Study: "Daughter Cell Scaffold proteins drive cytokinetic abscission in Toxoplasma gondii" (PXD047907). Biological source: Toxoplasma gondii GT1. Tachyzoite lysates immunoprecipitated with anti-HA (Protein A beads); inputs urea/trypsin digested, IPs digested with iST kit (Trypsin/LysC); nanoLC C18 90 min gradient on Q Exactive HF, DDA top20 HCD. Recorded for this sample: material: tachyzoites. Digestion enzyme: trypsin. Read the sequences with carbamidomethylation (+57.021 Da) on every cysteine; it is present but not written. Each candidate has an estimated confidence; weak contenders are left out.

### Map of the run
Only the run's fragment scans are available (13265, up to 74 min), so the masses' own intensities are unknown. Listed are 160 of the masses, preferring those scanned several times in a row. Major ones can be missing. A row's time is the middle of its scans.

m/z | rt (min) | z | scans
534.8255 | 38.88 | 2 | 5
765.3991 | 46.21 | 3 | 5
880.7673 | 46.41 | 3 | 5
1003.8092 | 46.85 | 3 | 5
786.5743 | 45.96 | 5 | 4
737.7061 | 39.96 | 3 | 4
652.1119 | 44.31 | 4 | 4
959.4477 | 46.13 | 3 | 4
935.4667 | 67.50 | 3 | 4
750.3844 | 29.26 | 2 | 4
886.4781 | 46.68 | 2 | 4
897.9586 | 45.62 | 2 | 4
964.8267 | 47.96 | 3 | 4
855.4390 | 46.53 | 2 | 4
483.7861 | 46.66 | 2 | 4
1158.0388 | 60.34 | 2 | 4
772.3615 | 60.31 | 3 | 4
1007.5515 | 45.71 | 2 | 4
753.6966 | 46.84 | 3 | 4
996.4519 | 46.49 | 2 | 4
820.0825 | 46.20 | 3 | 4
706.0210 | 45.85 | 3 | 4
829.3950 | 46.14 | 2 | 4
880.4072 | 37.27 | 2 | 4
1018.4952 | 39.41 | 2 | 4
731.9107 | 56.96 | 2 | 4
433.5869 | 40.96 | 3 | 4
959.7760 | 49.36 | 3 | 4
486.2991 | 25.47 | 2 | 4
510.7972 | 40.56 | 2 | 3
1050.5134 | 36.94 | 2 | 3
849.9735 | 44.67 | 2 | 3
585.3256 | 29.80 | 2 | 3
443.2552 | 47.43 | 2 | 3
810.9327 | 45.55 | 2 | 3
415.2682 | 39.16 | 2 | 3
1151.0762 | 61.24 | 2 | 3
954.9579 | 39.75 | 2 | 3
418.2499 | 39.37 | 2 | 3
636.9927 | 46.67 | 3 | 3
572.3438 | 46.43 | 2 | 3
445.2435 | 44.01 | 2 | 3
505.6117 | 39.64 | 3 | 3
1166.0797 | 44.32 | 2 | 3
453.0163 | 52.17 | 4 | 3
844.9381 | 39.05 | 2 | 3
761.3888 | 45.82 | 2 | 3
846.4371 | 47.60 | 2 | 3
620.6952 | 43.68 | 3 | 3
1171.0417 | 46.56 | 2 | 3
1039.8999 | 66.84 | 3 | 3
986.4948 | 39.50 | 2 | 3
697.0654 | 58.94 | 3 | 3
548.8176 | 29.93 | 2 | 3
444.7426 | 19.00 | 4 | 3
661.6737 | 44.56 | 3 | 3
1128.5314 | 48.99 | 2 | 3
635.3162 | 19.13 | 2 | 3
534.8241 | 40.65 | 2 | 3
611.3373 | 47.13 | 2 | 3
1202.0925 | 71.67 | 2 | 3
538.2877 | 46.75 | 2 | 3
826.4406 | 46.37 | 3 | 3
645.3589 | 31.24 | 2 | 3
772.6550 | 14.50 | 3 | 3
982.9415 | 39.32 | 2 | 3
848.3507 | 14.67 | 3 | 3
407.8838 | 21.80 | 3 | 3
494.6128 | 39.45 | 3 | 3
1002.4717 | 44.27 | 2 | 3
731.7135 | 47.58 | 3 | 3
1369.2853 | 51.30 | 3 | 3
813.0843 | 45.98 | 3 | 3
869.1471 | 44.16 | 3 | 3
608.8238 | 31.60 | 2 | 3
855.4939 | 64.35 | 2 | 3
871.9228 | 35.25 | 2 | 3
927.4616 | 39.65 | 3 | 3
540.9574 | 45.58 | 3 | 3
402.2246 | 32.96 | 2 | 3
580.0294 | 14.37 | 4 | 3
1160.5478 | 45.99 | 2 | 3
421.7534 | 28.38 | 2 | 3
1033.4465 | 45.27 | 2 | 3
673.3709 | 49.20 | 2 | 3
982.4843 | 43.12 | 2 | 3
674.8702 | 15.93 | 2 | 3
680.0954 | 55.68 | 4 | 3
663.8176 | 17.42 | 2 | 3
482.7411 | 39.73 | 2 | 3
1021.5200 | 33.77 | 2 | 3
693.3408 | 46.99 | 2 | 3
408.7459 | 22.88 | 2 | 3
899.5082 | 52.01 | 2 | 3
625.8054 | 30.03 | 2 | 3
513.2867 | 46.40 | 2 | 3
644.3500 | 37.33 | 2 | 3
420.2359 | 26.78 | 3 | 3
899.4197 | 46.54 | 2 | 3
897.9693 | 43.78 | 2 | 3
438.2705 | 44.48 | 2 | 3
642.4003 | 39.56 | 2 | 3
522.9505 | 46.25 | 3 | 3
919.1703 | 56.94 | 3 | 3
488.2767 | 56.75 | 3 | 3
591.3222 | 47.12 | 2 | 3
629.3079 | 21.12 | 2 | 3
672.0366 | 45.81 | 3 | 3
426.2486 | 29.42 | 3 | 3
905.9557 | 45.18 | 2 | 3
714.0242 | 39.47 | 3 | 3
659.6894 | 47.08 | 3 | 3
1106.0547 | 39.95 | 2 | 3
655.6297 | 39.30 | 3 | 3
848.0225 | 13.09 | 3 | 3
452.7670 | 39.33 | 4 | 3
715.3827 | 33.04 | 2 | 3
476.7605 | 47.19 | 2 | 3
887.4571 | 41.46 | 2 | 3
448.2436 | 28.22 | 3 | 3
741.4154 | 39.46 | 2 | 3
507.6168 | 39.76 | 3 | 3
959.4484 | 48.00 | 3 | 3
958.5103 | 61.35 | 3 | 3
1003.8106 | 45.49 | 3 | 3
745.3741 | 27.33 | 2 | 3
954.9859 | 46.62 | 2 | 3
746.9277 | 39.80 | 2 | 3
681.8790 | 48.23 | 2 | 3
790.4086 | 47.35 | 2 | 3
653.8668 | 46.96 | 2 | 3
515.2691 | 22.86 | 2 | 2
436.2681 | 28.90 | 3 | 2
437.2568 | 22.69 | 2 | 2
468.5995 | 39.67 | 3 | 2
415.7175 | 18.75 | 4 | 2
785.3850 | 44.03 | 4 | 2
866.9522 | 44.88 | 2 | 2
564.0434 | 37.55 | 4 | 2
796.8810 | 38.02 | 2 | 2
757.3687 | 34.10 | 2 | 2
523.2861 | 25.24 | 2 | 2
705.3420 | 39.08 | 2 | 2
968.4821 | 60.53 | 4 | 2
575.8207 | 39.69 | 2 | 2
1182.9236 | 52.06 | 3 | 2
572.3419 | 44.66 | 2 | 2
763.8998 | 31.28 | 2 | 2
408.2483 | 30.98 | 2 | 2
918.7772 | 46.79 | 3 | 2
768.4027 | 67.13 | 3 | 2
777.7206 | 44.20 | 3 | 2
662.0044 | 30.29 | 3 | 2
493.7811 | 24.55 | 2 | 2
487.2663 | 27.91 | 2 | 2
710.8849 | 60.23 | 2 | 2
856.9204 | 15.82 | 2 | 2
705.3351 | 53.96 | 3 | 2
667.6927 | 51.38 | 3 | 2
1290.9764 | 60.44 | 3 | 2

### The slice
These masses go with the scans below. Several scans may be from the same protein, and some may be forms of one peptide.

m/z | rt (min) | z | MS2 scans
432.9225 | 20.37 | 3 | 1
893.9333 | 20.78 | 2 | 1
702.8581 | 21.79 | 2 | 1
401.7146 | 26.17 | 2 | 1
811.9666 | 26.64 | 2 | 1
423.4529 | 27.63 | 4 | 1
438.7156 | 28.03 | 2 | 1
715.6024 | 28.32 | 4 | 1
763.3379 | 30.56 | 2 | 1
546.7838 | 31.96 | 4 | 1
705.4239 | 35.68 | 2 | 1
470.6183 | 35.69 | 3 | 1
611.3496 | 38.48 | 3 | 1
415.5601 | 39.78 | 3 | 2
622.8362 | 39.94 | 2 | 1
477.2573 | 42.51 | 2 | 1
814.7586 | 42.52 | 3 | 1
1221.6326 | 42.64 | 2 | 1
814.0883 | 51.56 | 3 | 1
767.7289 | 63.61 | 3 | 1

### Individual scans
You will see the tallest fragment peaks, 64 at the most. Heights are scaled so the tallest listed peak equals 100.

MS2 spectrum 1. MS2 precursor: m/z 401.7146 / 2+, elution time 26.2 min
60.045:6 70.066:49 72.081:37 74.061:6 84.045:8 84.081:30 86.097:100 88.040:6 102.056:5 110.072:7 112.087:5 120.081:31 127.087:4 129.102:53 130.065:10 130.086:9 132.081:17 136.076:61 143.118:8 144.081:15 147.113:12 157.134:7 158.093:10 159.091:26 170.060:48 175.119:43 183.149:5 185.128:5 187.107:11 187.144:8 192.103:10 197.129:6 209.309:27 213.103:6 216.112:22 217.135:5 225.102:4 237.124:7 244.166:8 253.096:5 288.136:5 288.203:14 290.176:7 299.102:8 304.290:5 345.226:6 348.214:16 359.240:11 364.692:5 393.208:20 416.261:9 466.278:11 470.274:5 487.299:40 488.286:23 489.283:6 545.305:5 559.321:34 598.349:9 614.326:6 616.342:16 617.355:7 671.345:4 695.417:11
Peak identities: {"175.119": "y1", "345.226": "y3", "416.261": "y4", "487.299": "y5", "616.342": "y6", "158.093": "y1-NH3", "470.274": "y5-NH3", "288.136": "a2", "84.045": "imm. E-H2O", "86.097": "imm. L/I", "102.056": "imm. E", "112.087": "imm. R-NH3", "159.091": "imm. W"}
Likeliest peptide: WEAALGR
Confidence: 98%
From: Selenide, water dikinase (TGGT1_280560, S7UU79)

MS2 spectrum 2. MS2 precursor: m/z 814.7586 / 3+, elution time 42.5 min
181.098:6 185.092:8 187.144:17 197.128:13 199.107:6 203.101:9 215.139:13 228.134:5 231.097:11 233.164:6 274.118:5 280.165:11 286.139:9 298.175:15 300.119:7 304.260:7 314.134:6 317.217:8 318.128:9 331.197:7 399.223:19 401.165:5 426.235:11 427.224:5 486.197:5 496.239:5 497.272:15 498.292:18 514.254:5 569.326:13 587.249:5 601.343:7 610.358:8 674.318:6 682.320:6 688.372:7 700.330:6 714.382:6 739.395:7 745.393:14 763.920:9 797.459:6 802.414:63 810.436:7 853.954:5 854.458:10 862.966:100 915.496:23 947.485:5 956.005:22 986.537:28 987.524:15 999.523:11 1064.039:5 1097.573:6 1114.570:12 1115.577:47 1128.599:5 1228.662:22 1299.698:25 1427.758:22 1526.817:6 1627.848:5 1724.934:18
Peak identities: {"331.197": "y3", "601.343": "y6", "688.372": "y7", "745.393": "y8", "802.414": "y9", "915.496": "y10", "986.537": "y11", "1115.577": "y12", "1228.662": "y13", "1299.698": "y14", "1427.758": "y15", "714.382": "y15^2", "1526.817": "y16", "763.920": "y16^2", "1724.934": "y18", "862.966": "y18^2", "956.005": "y19^2", "999.523": "y20^2", "1064.039": "y21^2", "1114.570": "y22^2", "215.139": "b2", "1097.573": "y12-H2O", "853.954": "y18-H2O^2", "854.458": "y18-NH3^2", "947.485": "y19-NH3^2", "197.128": "b2-H2O", "298.175": "b3-H2O", "514.254": "b5-H2O", "700.330": "b6-H2O", "187.144": "a2", "181.098": "int(PT-H2O)", "185.092": "int(PS)", "199.107": "int(PT)", "203.101": "int(TT)", "228.134": "int(VQ)", "231.097": "int(TE)", "274.118": "int(SW)", "300.119": "int(TES-H2O)", "318.128": "int(TES)", "426.235": "int(PTVQ)", "497.272": "int(PTVQA)", "610.358": "int(PTVQAI)"}
Likeliest peptide: ITTESWPTVQAIEALGGSGGRPSK
Confidence: 99%
From: Peptidyl-prolyl cis-trans isomerase (TGGT1_221210, A0A125YG57)

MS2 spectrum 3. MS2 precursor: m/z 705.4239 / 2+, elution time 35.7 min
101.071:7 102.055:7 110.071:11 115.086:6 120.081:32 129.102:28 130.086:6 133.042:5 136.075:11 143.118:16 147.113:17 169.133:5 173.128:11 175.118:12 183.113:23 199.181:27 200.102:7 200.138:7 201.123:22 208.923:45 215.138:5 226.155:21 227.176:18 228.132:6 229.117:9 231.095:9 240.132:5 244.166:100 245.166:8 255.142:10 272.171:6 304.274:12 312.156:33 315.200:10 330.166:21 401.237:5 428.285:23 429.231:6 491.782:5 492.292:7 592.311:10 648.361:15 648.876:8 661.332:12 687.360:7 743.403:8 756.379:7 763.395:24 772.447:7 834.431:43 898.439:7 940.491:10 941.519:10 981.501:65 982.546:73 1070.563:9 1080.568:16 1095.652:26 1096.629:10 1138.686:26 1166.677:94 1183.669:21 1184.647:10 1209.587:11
Peak identities: {"147.113": "y1", "244.166": "y2", "315.200": "y3", "428.285": "y4", "1070.563": "y9", "1183.669": "y10", "648.876": "y11^2", "227.176": "b2", "982.546": "b8", "491.782": "b8^2", "1095.652": "b9", "1166.677": "b10", "129.102": "y1-H2O", "130.086": "y1-NH3", "226.155": "y2-H2O", "199.181": "a2", "1138.686": "a10", "102.055": "imm. E"}
Likeliest peptide: IILELREDIAPK
Confidence: 99%
From: Peptidyl-prolyl cis-trans isomerase (TGGT1_221210, A0A125YG57)

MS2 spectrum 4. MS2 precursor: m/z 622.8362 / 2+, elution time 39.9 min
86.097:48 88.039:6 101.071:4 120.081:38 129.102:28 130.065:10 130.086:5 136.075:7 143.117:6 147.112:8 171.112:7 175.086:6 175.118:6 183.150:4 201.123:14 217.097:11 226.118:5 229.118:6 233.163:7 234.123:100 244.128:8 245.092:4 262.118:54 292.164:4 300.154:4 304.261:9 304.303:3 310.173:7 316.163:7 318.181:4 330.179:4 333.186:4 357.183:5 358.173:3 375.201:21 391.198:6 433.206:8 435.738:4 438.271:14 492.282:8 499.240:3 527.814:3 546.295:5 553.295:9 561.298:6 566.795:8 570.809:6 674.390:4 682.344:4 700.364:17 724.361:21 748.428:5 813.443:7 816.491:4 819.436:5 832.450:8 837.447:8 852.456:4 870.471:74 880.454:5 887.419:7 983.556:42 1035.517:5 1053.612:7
Peak identities: {"147.112": "y1", "310.173": "y2", "438.271": "y3", "553.295": "y4", "700.364": "y5", "813.443": "y6", "870.471": "y7", "435.738": "y7^2", "983.556": "y8", "492.282": "y8^2", "262.118": "b2", "375.201": "b3", "129.102": "y1-H2O", "130.086": "y1-NH3", "292.164": "y2-H2O", "682.344": "y5-H2O", "852.456": "y7-H2O", "245.092": "b2-NH3", "358.173": "b3-NH3", "234.123": "a2", "143.117": "int(IG-CO)", "171.112": "int(IG)", "244.128": "int(DK)", "318.181": "int(FIG)", "391.198": "int(FDK)", "433.206": "int(GLFD)", "86.097": "imm. L/I", "88.039": "imm. D", "120.081": "imm. F", "136.075": "imm. Y"}
Likeliest peptide: NFIGLFDKYK
Confidence: 99%
From: Peptidyl-prolyl cis-trans isomerase (TGGT1_221210, A0A125YG57)

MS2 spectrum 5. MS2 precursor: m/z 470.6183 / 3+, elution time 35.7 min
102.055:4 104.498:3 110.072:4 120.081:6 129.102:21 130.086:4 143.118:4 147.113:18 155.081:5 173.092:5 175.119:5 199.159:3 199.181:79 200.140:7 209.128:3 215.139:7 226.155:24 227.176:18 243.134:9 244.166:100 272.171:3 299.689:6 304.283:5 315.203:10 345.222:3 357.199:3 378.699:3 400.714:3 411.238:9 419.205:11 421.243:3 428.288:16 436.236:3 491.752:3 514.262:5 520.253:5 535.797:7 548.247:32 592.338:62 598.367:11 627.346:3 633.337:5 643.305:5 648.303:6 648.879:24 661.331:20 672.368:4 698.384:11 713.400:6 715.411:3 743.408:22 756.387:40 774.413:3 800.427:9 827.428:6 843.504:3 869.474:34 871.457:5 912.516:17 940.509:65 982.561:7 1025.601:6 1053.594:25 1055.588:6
Same neutral mass as scan 3, in a different charge state and at about the same time. Recurring here: that scan's b2, b8, y1, y2, y3, y4 and y11^2.
Peak identities: {"147.113": "y1", "244.166": "y2", "315.203": "y3", "428.288": "y4", "535.797": "y9^2", "592.338": "y10^2", "648.879": "y11^2", "227.176": "b2", "982.561": "b8", "129.102": "y1-H2O", "130.086": "y1-NH3", "226.155": "y2-H2O", "199.181": "a2", "215.139": "int(LE-CO)", "243.134": "int(LE)", "514.262": "int(LRED)", "102.055": "imm. E"}
Likeliest peptide: IILELREDIAPK
Confidence: 99%
From: Peptidyl-prolyl cis-trans isomerase (TGGT1_221210, A0A125YG57)

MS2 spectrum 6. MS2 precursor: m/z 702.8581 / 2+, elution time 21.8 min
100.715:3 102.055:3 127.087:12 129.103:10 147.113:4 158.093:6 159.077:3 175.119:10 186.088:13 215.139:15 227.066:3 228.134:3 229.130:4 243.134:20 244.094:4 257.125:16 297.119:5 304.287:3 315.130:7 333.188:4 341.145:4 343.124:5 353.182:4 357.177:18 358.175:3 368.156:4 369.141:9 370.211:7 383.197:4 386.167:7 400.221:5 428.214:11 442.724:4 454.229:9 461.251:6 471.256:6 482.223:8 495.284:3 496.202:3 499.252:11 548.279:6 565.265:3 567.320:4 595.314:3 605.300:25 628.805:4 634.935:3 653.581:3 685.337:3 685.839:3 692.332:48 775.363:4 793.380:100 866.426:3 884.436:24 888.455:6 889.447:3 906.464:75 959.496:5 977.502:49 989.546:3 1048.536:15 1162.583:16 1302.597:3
Peak identities: {"175.119": "y1", "333.188": "y3", "461.251": "y5", "548.279": "y6", "605.300": "y7", "692.332": "y8", "793.380": "y9", "906.464": "y10", "977.502": "y11", "1048.536": "y12", "1162.583": "y13", "243.134": "b2", "357.177": "b3", "428.214": "b4", "499.252": "b5", "158.093": "y1-NH3", "229.130": "y2-NH3", "775.363": "y9-H2O", "888.455": "y10-H2O", "959.496": "y11-H2O", "482.223": "b5-NH3", "595.314": "b6-NH3", "215.139": "a2", "400.221": "a4", "471.256": "a5", "159.077": "int(AS)", "186.088": "int(NA)", "244.094": "int(EN)", "257.125": "int(NAA)", "297.119": "int(ENA-H2O)", "315.130": "int(ENA)", "370.211": "int(NAAL)", "386.167": "int(ENAA)", "102.055": "imm. E"}
Likeliest peptide: LENAALTSGSGASAR
Confidence: 99%
From: Uncharacterized protein (TGGT1_230940, S7V277)

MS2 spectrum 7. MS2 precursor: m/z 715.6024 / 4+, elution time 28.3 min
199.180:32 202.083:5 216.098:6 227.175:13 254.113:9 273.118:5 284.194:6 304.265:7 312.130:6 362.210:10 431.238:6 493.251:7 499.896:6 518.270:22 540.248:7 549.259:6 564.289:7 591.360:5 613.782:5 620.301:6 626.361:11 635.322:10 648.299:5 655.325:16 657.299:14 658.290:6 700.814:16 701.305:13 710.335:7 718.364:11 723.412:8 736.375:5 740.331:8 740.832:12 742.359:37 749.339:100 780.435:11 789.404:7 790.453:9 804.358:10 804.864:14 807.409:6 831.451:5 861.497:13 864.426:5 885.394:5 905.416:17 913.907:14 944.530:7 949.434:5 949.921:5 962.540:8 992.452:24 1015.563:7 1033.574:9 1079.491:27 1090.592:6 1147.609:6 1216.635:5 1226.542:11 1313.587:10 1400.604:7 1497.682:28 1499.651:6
Peak identities: {"431.238": "y3", "518.270": "y4", "655.325": "y5", "742.359": "y6", "905.416": "y7", "992.452": "y8", "1079.491": "y9", "540.248": "y9^2", "1226.542": "y10", "613.782": "y10^2", "1313.587": "y11", "657.299": "y11^2", "1400.604": "y12", "700.814": "y12^2", "1497.682": "y13", "749.339": "y13^2", "499.896": "y13^3", "885.394": "y16^2", "913.907": "y17^2", "949.434": "y18^2", "227.175": "b2", "284.194": "b3", "591.360": "b6", "790.453": "b8", "861.497": "b9", "962.540": "b10", "1033.574": "b11", "1090.592": "b12", "1147.609": "b13", "648.299": "y11-H2O^2", "740.331": "y13-H2O^2", "740.832": "y13-NH3^2", "804.358": "y14-H2O^2", "804.864": "y14-NH3^2", "944.530": "b10-H2O", "1015.563": "b11-H2O", "1216.635": "b14-H2O", "199.180": "a2", "202.083": "int(GGS)", "216.098": "int(SQ)", "273.118": "int(GSQ)", "312.130": "int(SHS)"}
Likeliest peptide: LLGLGHQAATAGGSQPSSFSSYSHSQQR
Confidence: 99%
From: Uncharacterized protein (TGGT1_230940, S7V277)

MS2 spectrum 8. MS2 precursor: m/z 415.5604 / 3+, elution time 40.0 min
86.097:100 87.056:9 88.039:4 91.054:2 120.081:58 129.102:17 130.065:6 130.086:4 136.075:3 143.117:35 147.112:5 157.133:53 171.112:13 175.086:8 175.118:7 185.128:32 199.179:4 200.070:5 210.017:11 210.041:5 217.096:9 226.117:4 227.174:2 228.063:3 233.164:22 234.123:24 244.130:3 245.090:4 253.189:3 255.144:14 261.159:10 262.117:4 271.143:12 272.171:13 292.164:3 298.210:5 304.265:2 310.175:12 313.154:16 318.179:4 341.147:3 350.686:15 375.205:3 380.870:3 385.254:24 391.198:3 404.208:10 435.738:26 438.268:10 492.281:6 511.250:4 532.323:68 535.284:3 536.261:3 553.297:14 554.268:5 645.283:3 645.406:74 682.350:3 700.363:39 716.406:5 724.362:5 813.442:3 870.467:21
The same neutral mass as scan 4, in a different charge state and at about the same time. The peaks in common include that scan's y2, y3, y4, y5, y6, y7, y7^2 and y8^2.
Peak identities: {"147.112": "y1", "310.175": "y2", "438.268": "y3", "553.297": "y4", "700.363": "y5", "350.686": "y5^2", "813.442": "y6", "870.467": "y7", "435.738": "y7^2", "492.281": "y8^2", "262.117": "b2", "375.205": "b3", "129.102": "y1-H2O", "130.086": "y1-NH3", "292.164": "y2-H2O", "535.284": "y4-H2O", "682.350": "y5-H2O", "245.090": "b2-NH3", "87.056": "a1", "234.123": "a2", "143.117": "int(IG-CO)", "171.112": "int(IG)", "233.164": "int(FI-CO)", "244.130": "int(DK)", "261.159": "int(FI)", "318.179": "int(FIG)", "391.198": "int(FDK)", "86.097": "imm. L/I", "88.039": "imm. D", "120.081": "imm. F", "136.075": "imm. Y"}
Likeliest peptide: NFIGLFDKYK
Confidence: 99%
From: Peptidyl-prolyl cis-trans isomerase (TGGT1_221210, A0A125YG57)

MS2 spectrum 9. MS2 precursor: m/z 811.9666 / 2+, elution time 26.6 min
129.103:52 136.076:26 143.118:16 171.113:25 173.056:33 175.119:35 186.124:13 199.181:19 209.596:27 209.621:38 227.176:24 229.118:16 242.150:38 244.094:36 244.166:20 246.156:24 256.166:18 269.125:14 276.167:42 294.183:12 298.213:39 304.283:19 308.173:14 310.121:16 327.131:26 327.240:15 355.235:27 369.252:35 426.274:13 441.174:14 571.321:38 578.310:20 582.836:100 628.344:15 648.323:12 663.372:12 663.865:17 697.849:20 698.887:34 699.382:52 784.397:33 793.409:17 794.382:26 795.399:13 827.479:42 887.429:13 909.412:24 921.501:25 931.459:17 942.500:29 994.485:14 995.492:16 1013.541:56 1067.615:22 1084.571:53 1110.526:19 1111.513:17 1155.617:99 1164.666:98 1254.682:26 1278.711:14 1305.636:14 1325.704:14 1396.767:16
Peak identities: {"175.119": "y1", "246.156": "y2", "571.321": "y5", "699.382": "y6", "827.479": "y7", "942.500": "y8", "1013.541": "y9", "1084.571": "y10", "1155.617": "y11", "578.310": "y11^2", "1254.682": "y12", "1325.704": "y13", "663.372": "y13^2", "1396.767": "y14", "698.887": "y14^2", "227.176": "b2", "298.213": "b3", "369.252": "b4", "199.181": "a2", "242.150": "int(AAV)", "256.166": "int(LAA)", "355.235": "int(LAAV)"}
Likeliest peptide: ILAAVAAADKQPVEAR
Confidence: 99%
From: Selenide, water dikinase (TGGT1_280560, S7UU79)

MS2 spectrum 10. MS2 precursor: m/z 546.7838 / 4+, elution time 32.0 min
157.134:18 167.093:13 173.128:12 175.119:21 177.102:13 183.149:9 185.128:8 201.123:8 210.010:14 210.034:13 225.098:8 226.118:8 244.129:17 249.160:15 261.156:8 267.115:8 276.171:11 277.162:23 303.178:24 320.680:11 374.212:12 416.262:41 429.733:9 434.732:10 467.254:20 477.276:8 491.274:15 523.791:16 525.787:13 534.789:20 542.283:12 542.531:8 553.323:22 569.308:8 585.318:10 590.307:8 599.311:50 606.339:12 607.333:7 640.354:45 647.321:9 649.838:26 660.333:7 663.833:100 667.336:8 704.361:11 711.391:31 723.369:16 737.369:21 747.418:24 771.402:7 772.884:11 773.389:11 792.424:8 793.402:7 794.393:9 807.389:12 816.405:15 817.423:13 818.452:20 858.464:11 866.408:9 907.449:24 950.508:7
Peak identities: {"175.119": "y1", "303.178": "y3", "416.262": "y4", "553.323": "y5", "277.162": "y5^2", "640.354": "y6", "320.680": "y6^2", "711.391": "y7", "858.464": "y8", "429.733": "y8^2", "434.732": "b8^2", "491.274": "b9^2", "534.789": "b10^2", "599.311": "b11^2", "663.833": "b12^2", "737.369": "b13^2", "772.884": "b14^2", "816.405": "b15^2", "723.369": "b6-NH3", "525.787": "b10-H2O^2", "590.307": "b11-H2O^2", "807.389": "b15-H2O^2", "542.283": "prec-H2O^4", "542.531": "prec-NH3^4", "157.134": "int(LA-CO)", "173.128": "int(LS-CO)", "185.128": "int(LA)", "201.123": "int(LS)", "225.098": "int(SH)", "773.389": "b14^2+i"}
Likeliest peptide: RRPACVAGLSEEFASHLAGR
Confidence: 99%
From: Uncharacterized protein (TGGT1_202890, S7UUR3)

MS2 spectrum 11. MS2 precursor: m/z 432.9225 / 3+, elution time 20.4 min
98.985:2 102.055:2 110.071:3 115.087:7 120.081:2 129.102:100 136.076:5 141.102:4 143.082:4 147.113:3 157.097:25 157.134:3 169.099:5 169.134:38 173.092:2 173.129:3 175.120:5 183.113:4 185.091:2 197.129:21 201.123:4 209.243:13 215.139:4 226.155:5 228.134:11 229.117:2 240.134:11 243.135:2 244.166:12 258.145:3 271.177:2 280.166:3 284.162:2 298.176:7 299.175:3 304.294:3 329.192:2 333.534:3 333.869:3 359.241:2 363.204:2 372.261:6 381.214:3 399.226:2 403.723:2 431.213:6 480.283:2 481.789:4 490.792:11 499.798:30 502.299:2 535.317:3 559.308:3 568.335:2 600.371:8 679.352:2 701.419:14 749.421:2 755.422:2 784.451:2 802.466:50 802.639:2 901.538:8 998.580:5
Peak identities: {"147.113": "y1", "244.166": "y2", "372.261": "y3", "600.371": "y5", "701.419": "y6", "802.466": "y7", "901.538": "y8", "998.580": "y9", "499.798": "y9^2", "535.317": "y10^2", "157.097": "b2", "228.134": "b3", "299.175": "b4", "226.155": "y2-H2O", "784.451": "y7-H2O", "490.792": "y9-H2O^2", "129.102": "a2", "271.177": "a4", "115.087": "int(AA-CO)", "141.102": "int(AP-CO)", "143.082": "int(AA)", "169.099": "int(AP)", "169.134": "int(PV-CO)", "173.129": "int(VT-CO)", "183.113": "int(VT-H2O)", "197.129": "int(PV)", "201.123": "int(VT)", "229.117": "int(VE)", "240.134": "int(AAP)", "258.145": "int(EK)", "280.166": "int(PVT-H2O)", "298.176": "int(PVT)", "399.226": "int(PVTT)", "431.213": "int(TTVE)", "102.055": "imm. E"}
Likeliest peptide: GVAAPVTTVEKPK
Confidence: 99%
From: Uncharacterized protein (TGGT1_230940, S7V277)

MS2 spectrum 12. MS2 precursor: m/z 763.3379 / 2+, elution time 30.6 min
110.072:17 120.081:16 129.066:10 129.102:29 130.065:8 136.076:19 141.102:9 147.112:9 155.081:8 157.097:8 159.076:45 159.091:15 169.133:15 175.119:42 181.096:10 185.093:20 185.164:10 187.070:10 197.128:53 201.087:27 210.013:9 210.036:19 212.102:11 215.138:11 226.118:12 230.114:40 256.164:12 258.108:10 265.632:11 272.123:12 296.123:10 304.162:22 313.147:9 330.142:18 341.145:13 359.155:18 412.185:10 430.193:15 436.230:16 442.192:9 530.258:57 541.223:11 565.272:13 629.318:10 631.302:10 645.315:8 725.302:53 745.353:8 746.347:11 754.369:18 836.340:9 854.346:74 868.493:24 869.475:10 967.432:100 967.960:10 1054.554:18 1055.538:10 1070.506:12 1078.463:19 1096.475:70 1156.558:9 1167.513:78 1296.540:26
Peak identities: {"175.119": "y1", "436.230": "y3", "565.272": "y4", "725.302": "y5", "854.346": "y6", "967.432": "y7", "1096.475": "y8", "1167.513": "y9", "1296.540": "y10", "159.076": "b2", "230.114": "b3", "359.155": "b4", "430.193": "b5", "836.340": "y6-H2O", "1078.463": "y8-H2O", "212.102": "b3-H2O", "341.145": "b4-H2O", "412.185": "b5-H2O", "541.223": "b6-H2O", "129.066": "int(GA)", "201.087": "int(AE)", "258.108": "int(GAE)", "272.123": "int(AEA)", "120.081": "imm. F"}
Likeliest peptide: TGAEAELECENFR
Confidence: 99%
From: Selenide, water dikinase (TGGT1_280560, S7UU79)

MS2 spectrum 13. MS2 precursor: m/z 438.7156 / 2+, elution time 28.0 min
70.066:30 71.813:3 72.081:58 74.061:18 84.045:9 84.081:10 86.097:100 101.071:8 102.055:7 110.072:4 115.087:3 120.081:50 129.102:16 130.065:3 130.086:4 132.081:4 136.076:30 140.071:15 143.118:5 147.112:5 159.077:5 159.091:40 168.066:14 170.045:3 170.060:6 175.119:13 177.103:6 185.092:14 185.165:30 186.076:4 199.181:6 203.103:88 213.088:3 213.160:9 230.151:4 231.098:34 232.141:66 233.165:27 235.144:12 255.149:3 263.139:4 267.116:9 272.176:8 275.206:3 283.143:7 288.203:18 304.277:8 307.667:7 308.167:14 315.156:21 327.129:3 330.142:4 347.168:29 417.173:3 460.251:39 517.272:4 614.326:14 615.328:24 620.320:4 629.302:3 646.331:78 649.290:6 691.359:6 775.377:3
Peak identities: {"175.119": "y1", "232.141": "y2", "347.168": "y3", "460.251": "y4", "646.331": "y5", "775.377": "y6", "231.098": "b2", "417.173": "b3", "330.142": "y3-NH3", "629.302": "y5-NH3", "315.156": "y5-NH3^2", "213.088": "b2-H2O", "74.061": "a1", "203.103": "a2", "84.045": "imm. E-H2O", "86.097": "imm. L/I", "102.055": "imm. E", "159.091": "imm. W"}
Likeliest peptide: TEWLDGR
Confidence: 99%
From: Peptidyl-prolyl cis-trans isomerase (TGGT1_221210, A0A125YG57)

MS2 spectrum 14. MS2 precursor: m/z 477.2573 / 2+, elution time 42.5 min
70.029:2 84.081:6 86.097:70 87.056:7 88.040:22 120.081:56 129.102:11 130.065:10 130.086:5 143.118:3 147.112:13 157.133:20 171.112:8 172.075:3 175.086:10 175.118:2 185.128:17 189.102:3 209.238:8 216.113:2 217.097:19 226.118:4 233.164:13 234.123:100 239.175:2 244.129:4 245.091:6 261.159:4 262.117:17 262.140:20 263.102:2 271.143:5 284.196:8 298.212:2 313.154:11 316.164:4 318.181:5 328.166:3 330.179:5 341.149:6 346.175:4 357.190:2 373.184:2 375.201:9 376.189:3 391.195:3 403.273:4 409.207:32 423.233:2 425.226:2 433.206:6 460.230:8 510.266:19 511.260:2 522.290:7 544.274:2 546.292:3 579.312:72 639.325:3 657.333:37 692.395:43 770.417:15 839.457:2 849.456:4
Compared with scan 4, this peptide measures about 291.16 Da lighter. The peaks in common include that scan's b2, b3 and y1. Moved by the same mass: that scan's y4 to 262.140 (y2 here), y5 to 409.207 (y3 here), y6 to 522.290 (y4 here), y7 to 579.312 (y5 here), y8 to 692.395 (y6 here).
Peak identities: {"147.112": "y1", "262.140": "y2", "409.207": "y3", "522.290": "y4", "579.312": "y5", "692.395": "y6", "839.457": "y7", "262.117": "b2", "375.201": "b3", "129.102": "y1-H2O", "130.086": "y1-NH3", "244.129": "y2-H2O", "391.195": "y3-H2O", "245.091": "b2-NH3", "357.190": "b3-H2O", "87.056": "a1", "234.123": "a2", "143.118": "int(IG-CO)", "171.112": "int(IG)", "233.164": "int(FI-CO)", "261.159": "int(FI)", "263.102": "int(FD)", "284.196": "int(IGL)", "318.181": "int(FIG)", "433.206": "int(GLFD)", "84.081": "imm. K-NH3", "86.097": "imm. L/I", "88.040": "imm. D", "120.081": "imm. F"}
Likeliest peptide: NFIGLFDK
Confidence: 99%
From: Peptidyl-prolyl cis-trans isomerase (TGGT1_221210, A0A125YG57)
Probable second peptide in the scan: ALIFSFTR (2+), giving y1 175.118, b2 185.128, b3 298.212, y3 423.233, y4 510.266, y5 657.333, y6 770.417

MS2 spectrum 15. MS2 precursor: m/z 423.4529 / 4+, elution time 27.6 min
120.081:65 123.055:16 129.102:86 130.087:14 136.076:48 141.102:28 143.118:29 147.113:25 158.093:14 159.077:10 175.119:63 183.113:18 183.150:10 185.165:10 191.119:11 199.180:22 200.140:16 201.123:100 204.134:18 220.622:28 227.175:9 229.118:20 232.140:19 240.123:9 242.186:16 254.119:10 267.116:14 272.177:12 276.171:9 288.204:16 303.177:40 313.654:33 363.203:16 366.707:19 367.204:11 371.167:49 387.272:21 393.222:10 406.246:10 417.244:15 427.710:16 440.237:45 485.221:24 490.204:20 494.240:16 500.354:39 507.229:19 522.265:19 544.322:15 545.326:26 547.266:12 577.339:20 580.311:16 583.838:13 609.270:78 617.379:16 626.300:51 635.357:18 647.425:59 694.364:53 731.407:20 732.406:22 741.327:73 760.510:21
Peak identities: {"175.119": "y1", "232.140": "y2", "303.177": "y3", "440.237": "y4", "220.622": "y4^2", "626.300": "y6", "313.654": "y6^2", "741.327": "y7", "371.167": "y7^2", "427.710": "y8^2", "485.221": "y9^2", "200.140": "b2", "363.203": "b3", "494.240": "b4", "609.270": "b5", "158.093": "y1-NH3", "183.113": "b2-NH3", "136.076": "imm. Y"}
Likeliest peptide: KAYMDIDIDGEHAGR
Confidence: 99%
From: Peptidyl-prolyl cis-trans isomerase (TGGT1_221210, A0A125YG57)

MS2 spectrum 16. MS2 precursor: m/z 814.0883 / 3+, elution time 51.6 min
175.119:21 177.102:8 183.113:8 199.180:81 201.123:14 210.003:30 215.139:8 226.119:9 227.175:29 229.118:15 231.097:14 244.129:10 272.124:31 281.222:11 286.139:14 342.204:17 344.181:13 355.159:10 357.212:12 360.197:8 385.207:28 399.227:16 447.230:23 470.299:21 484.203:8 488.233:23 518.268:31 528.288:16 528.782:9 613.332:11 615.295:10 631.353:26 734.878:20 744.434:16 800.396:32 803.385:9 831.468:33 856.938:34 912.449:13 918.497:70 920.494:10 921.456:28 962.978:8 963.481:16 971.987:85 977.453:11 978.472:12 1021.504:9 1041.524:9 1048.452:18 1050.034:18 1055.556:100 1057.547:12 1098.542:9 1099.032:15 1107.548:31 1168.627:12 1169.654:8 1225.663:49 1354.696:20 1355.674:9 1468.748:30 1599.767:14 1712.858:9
Peak identities: {"175.119": "y1", "360.197": "y3", "447.230": "y4", "518.268": "y5", "631.353": "y6", "744.434": "y7", "831.468": "y8", "918.497": "y9", "1055.556": "y10", "528.288": "y10^2", "1168.627": "y11", "1225.663": "y12", "613.332": "y12^2", "1354.696": "y13", "1468.748": "y14", "734.878": "y14^2", "1599.767": "y15", "800.396": "y15^2", "1712.858": "y16", "856.938": "y16^2", "921.456": "y17^2", "971.987": "y18^2", "1021.504": "y19^2", "1050.034": "y20^2", "1107.548": "y21^2", "227.175": "b2", "342.204": "b3", "399.227": "b4", "912.449": "y17-H2O^2", "962.978": "y18-H2O^2", "963.481": "y18-NH3^2", "1041.524": "y20-NH3^2", "1098.542": "y21-H2O^2", "1099.032": "y21-NH3^2", "199.180": "a2", "183.113": "int(VT-H2O)", "201.123": "int(VT)", "229.118": "int(LD)", "231.097": "int(TE)", "272.124": "int(DGV)", "286.139": "int(LDG)", "344.181": "int(TEL)", "385.207": "int(LDGV)"}
Likeliest peptide: LLDGVTELMNEGIHSSLLASNAR
Confidence: 99%
From: Selenide, water dikinase (TGGT1_280560, S7UU79)

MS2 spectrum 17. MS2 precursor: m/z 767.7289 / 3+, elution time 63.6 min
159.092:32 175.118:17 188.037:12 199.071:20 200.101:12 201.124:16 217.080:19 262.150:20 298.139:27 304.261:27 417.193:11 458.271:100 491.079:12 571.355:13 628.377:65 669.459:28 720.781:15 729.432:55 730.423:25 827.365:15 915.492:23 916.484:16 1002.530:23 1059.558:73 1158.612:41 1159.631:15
Peak identities: {"175.118": "y1", "262.150": "y2", "458.271": "y4", "571.355": "y5", "628.377": "y6", "729.432": "y7", "915.492": "y8", "1002.530": "y9", "1059.558": "y10", "1158.612": "y11", "217.080": "b2", "417.193": "b4", "199.071": "b2-H2O", "298.139": "b3-H2O", "827.365": "b8-H2O", "200.101": "int(AQ)", "201.124": "int(TV)", "159.092": "imm. W"}
Likeliest peptide: DTVTAEDIAQVVGSWTGIPVSR
Confidence: 99%
From: Putative chaperone clpB protein (TGGT1_268650, S7V473)

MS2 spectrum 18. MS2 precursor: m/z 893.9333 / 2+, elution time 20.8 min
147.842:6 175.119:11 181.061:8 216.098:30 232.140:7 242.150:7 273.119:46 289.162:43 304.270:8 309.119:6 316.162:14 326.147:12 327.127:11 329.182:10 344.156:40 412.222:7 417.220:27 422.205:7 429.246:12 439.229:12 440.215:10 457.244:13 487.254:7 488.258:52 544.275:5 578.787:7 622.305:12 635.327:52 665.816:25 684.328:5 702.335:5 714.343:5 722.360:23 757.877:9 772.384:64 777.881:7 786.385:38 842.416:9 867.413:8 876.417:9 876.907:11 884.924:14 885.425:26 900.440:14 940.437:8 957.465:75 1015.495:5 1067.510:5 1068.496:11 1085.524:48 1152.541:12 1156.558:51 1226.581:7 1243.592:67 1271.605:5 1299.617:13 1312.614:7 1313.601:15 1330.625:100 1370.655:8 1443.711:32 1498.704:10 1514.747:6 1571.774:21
Peak identities: {"175.119": "y1", "232.140": "y2", "289.162": "y3", "417.220": "y4", "488.258": "y5", "635.327": "y6", "772.384": "y7", "900.440": "y8", "957.465": "y9", "1085.524": "y10", "1156.558": "y11", "578.787": "y11^2", "1243.592": "y12", "622.305": "y12^2", "1330.625": "y13", "665.816": "y13^2", "1443.711": "y14", "722.360": "y14^2", "1514.747": "y15", "757.877": "y15^2", "1571.774": "y16", "786.385": "y16^2", "216.098": "b2", "273.119": "b3", "344.156": "b4", "457.244": "b5", "544.275": "b6", "702.335": "b8", "1152.541": "b12", "1299.617": "b13", "1370.655": "b14", "1498.704": "b15", "940.437": "y9-NH3", "1068.496": "y10-NH3", "1312.614": "y13-H2O", "1313.601": "y13-NH3", "777.881": "y16-NH3^2", "326.147": "b4-H2O", "327.127": "b4-NH3", "439.229": "b5-H2O", "440.215": "b5-NH3", "684.328": "b8-H2O", "316.162": "a4", "429.246": "a5", "884.924": "prec-H2O^2", "885.425": "prec-NH3^2", "242.150": "int(GAL)", "329.182": "int(GALS)"}
Likeliest peptide: SQGALSSAQGQHFAQGGR
Confidence: 99%
From: Uncharacterized protein (TGGT1_230940, S7V277)

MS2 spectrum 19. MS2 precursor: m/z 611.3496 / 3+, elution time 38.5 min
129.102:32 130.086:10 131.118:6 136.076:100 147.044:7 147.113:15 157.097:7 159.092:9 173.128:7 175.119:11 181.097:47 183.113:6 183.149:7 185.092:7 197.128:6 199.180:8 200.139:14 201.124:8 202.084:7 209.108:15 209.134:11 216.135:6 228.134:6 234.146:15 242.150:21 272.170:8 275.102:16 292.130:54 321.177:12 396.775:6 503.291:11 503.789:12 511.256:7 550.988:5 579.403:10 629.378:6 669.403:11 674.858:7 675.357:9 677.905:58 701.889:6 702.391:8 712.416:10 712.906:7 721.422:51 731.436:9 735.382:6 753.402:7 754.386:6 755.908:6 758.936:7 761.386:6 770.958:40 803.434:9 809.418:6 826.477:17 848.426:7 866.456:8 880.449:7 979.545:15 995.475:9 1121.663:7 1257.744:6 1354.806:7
Peak identities: {"147.113": "y1", "234.146": "y2", "321.177": "y3", "731.436": "y7", "1257.744": "y12", "629.378": "y12^2", "1354.806": "y13", "677.905": "y13^2", "721.422": "y14^2", "770.958": "y15^2", "292.130": "b2", "129.102": "y1-H2O", "130.086": "y1-NH3", "216.135": "y2-H2O", "712.416": "y14-H2O^2", "712.906": "y14-NH3^2", "826.477": "y16-NH3^2", "275.102": "b2-NH3", "157.097": "int(SP-CO)", "173.128": "int(SL-CO)", "183.113": "int(SL-H2O)", "185.092": "int(SP)", "200.139": "int(QV-CO)", "201.124": "int(SL)", "228.134": "int(QV)", "136.076": "imm. Y"}
Likeliest peptide: YQVSPSGLLRPSLLSSK
Confidence: 99%
From: Selenide, water dikinase (TGGT1_280560, S7UU79)

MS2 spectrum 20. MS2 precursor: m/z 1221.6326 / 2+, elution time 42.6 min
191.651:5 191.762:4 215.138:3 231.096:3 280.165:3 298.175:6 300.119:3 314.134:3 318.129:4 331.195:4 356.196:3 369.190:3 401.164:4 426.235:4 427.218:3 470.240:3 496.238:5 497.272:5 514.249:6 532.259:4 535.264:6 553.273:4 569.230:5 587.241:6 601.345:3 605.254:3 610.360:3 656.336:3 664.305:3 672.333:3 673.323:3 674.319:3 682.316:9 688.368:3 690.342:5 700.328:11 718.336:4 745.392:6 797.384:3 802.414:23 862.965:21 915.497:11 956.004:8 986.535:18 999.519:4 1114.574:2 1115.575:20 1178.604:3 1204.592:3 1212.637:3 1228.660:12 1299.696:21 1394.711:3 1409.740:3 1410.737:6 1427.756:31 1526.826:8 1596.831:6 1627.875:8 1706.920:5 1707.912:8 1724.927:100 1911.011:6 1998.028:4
The same neutral mass as scan 2, at another charge and at about the same time. The peaks in common include scan 2's y14, y15, y16, y18, y18^2, y19^2, y20^2 and y22^2.
Peak identities: {"331.195": "y3", "601.345": "y6", "688.368": "y7", "745.392": "y8", "802.414": "y9", "915.497": "y10", "986.535": "y11", "1115.575": "y12", "1228.660": "y13", "1299.696": "y14", "1427.756": "y15", "1526.826": "y16", "1627.875": "y17", "1724.927": "y18", "862.965": "y18^2", "1911.011": "y19", "956.004": "y19^2", "1998.028": "y20", "999.519": "y20^2", "1114.574": "y22^2", "215.138": "b2", "532.259": "b5", "718.336": "b6", "1409.740": "y15-H2O", "1410.737": "y15-NH3", "1706.920": "y18-H2O", "298.175": "b3-H2O", "427.218": "b4-H2O", "514.249": "b5-H2O", "700.328": "b6-H2O", "797.384": "b7-H2O", "690.342": "a6", "231.096": "int(TE)", "300.119": "int(TES-H2O)", "318.129": "int(TES)", "426.235": "int(PTVQ)", "497.272": "int(PTVQA)", "1707.912": "y18-H2O+i"}
Likeliest peptide: ITTESWPTVQAIEALGGSGGRPSK
Confidence: 99%
From: Peptidyl-prolyl cis-trans isomerase (TGGT1_221210, A0A125YG57)

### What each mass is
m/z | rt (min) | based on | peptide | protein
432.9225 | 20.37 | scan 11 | GVAAPVTTVEKPK | Uncharacterized protein (S7V277)
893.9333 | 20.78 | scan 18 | SQGALSSAQGQHFAQGGR | Uncharacterized protein (S7V277)
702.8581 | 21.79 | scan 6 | LENAALTSGSGASAR | Uncharacterized protein (S7V277)
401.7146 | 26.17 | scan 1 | WEAALGR | Selenide, water dikinase (S7UU79)
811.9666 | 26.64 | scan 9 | ILAAVAAADKQPVEAR | Selenide, water dikinase (S7UU79)
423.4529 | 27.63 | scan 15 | KAYMDIDIDGEHAGR | Peptidyl-prolyl cis-trans isomerase (A0A125YG57)
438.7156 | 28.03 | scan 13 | TEWLDGR | Peptidyl-prolyl cis-trans isomerase (A0A125YG57)
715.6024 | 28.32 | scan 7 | LLGLGHQAATAGGSQPSSFSSYSHSQQR | Uncharacterized protein (S7V277)
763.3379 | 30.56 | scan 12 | TGAEAELECENFR | Selenide, water dikinase (S7UU79)
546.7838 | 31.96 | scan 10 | RRPACVAGLSEEFASHLAGR | Uncharacterized protein (S7UUR3)
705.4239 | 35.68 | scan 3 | IILELREDIAPK | Peptidyl-prolyl cis-trans isomerase (A0A125YG57)
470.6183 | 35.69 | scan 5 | IILELREDIAPK | Peptidyl-prolyl cis-trans isomerase (A0A125YG57)
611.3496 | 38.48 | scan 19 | YQVSPSGLLRPSLLSSK | Selenide, water dikinase (S7UU79)
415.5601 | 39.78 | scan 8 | NFIGLFDKYK | Peptidyl-prolyl cis-trans isomerase (A0A125YG57)
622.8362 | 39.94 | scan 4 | NFIGLFDKYK | Peptidyl-prolyl cis-trans isomerase (A0A125YG57)
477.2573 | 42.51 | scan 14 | NFIGLFDK | Peptidyl-prolyl cis-trans isomerase (A0A125YG57)
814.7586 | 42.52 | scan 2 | ITTESWPTVQAIEALGGSGGRPSK | Peptidyl-prolyl cis-trans isomerase (A0A125YG57)
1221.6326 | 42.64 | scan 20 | ITTESWPTVQAIEALGGSGGRPSK | Peptidyl-prolyl cis-trans isomerase (A0A125YG57)
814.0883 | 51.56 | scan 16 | LLDGVTELMNEGIHSSLLASNAR | Selenide, water dikinase (S7UU79)
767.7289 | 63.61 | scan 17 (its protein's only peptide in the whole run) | DTVTAEDIAQVVGSWTGIPVSR | Putative chaperone clpB protein (S7V473) (rests on one peptide)

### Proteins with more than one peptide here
- Scans 1, 9, 12, 16 and 19: 5 peptides of Selenide, water dikinase (TGGT1_280560, S7UU79). These scans cover residues 186-192, 439-451, 597-613, 1106-1121 and 1160-1182 of its 1298 residues.
- Scans 2, 3, 4, 5, 8, 13, 14, 15 and 20: 6 peptides of Peptidyl-prolyl cis-trans isomerase (TGGT1_221210, A0A125YG57). These scans cover residues 24-50, 54-63, 132-138 and 145-168 of its 179 residues.
- Scans 6, 7, 11 and 18: 4 peptides of Uncharacterized protein (TGGT1_230940, S7V277). These scans cover residues 598-610, 748-765, 866-880 and 1084-1111 of its 1523 residues.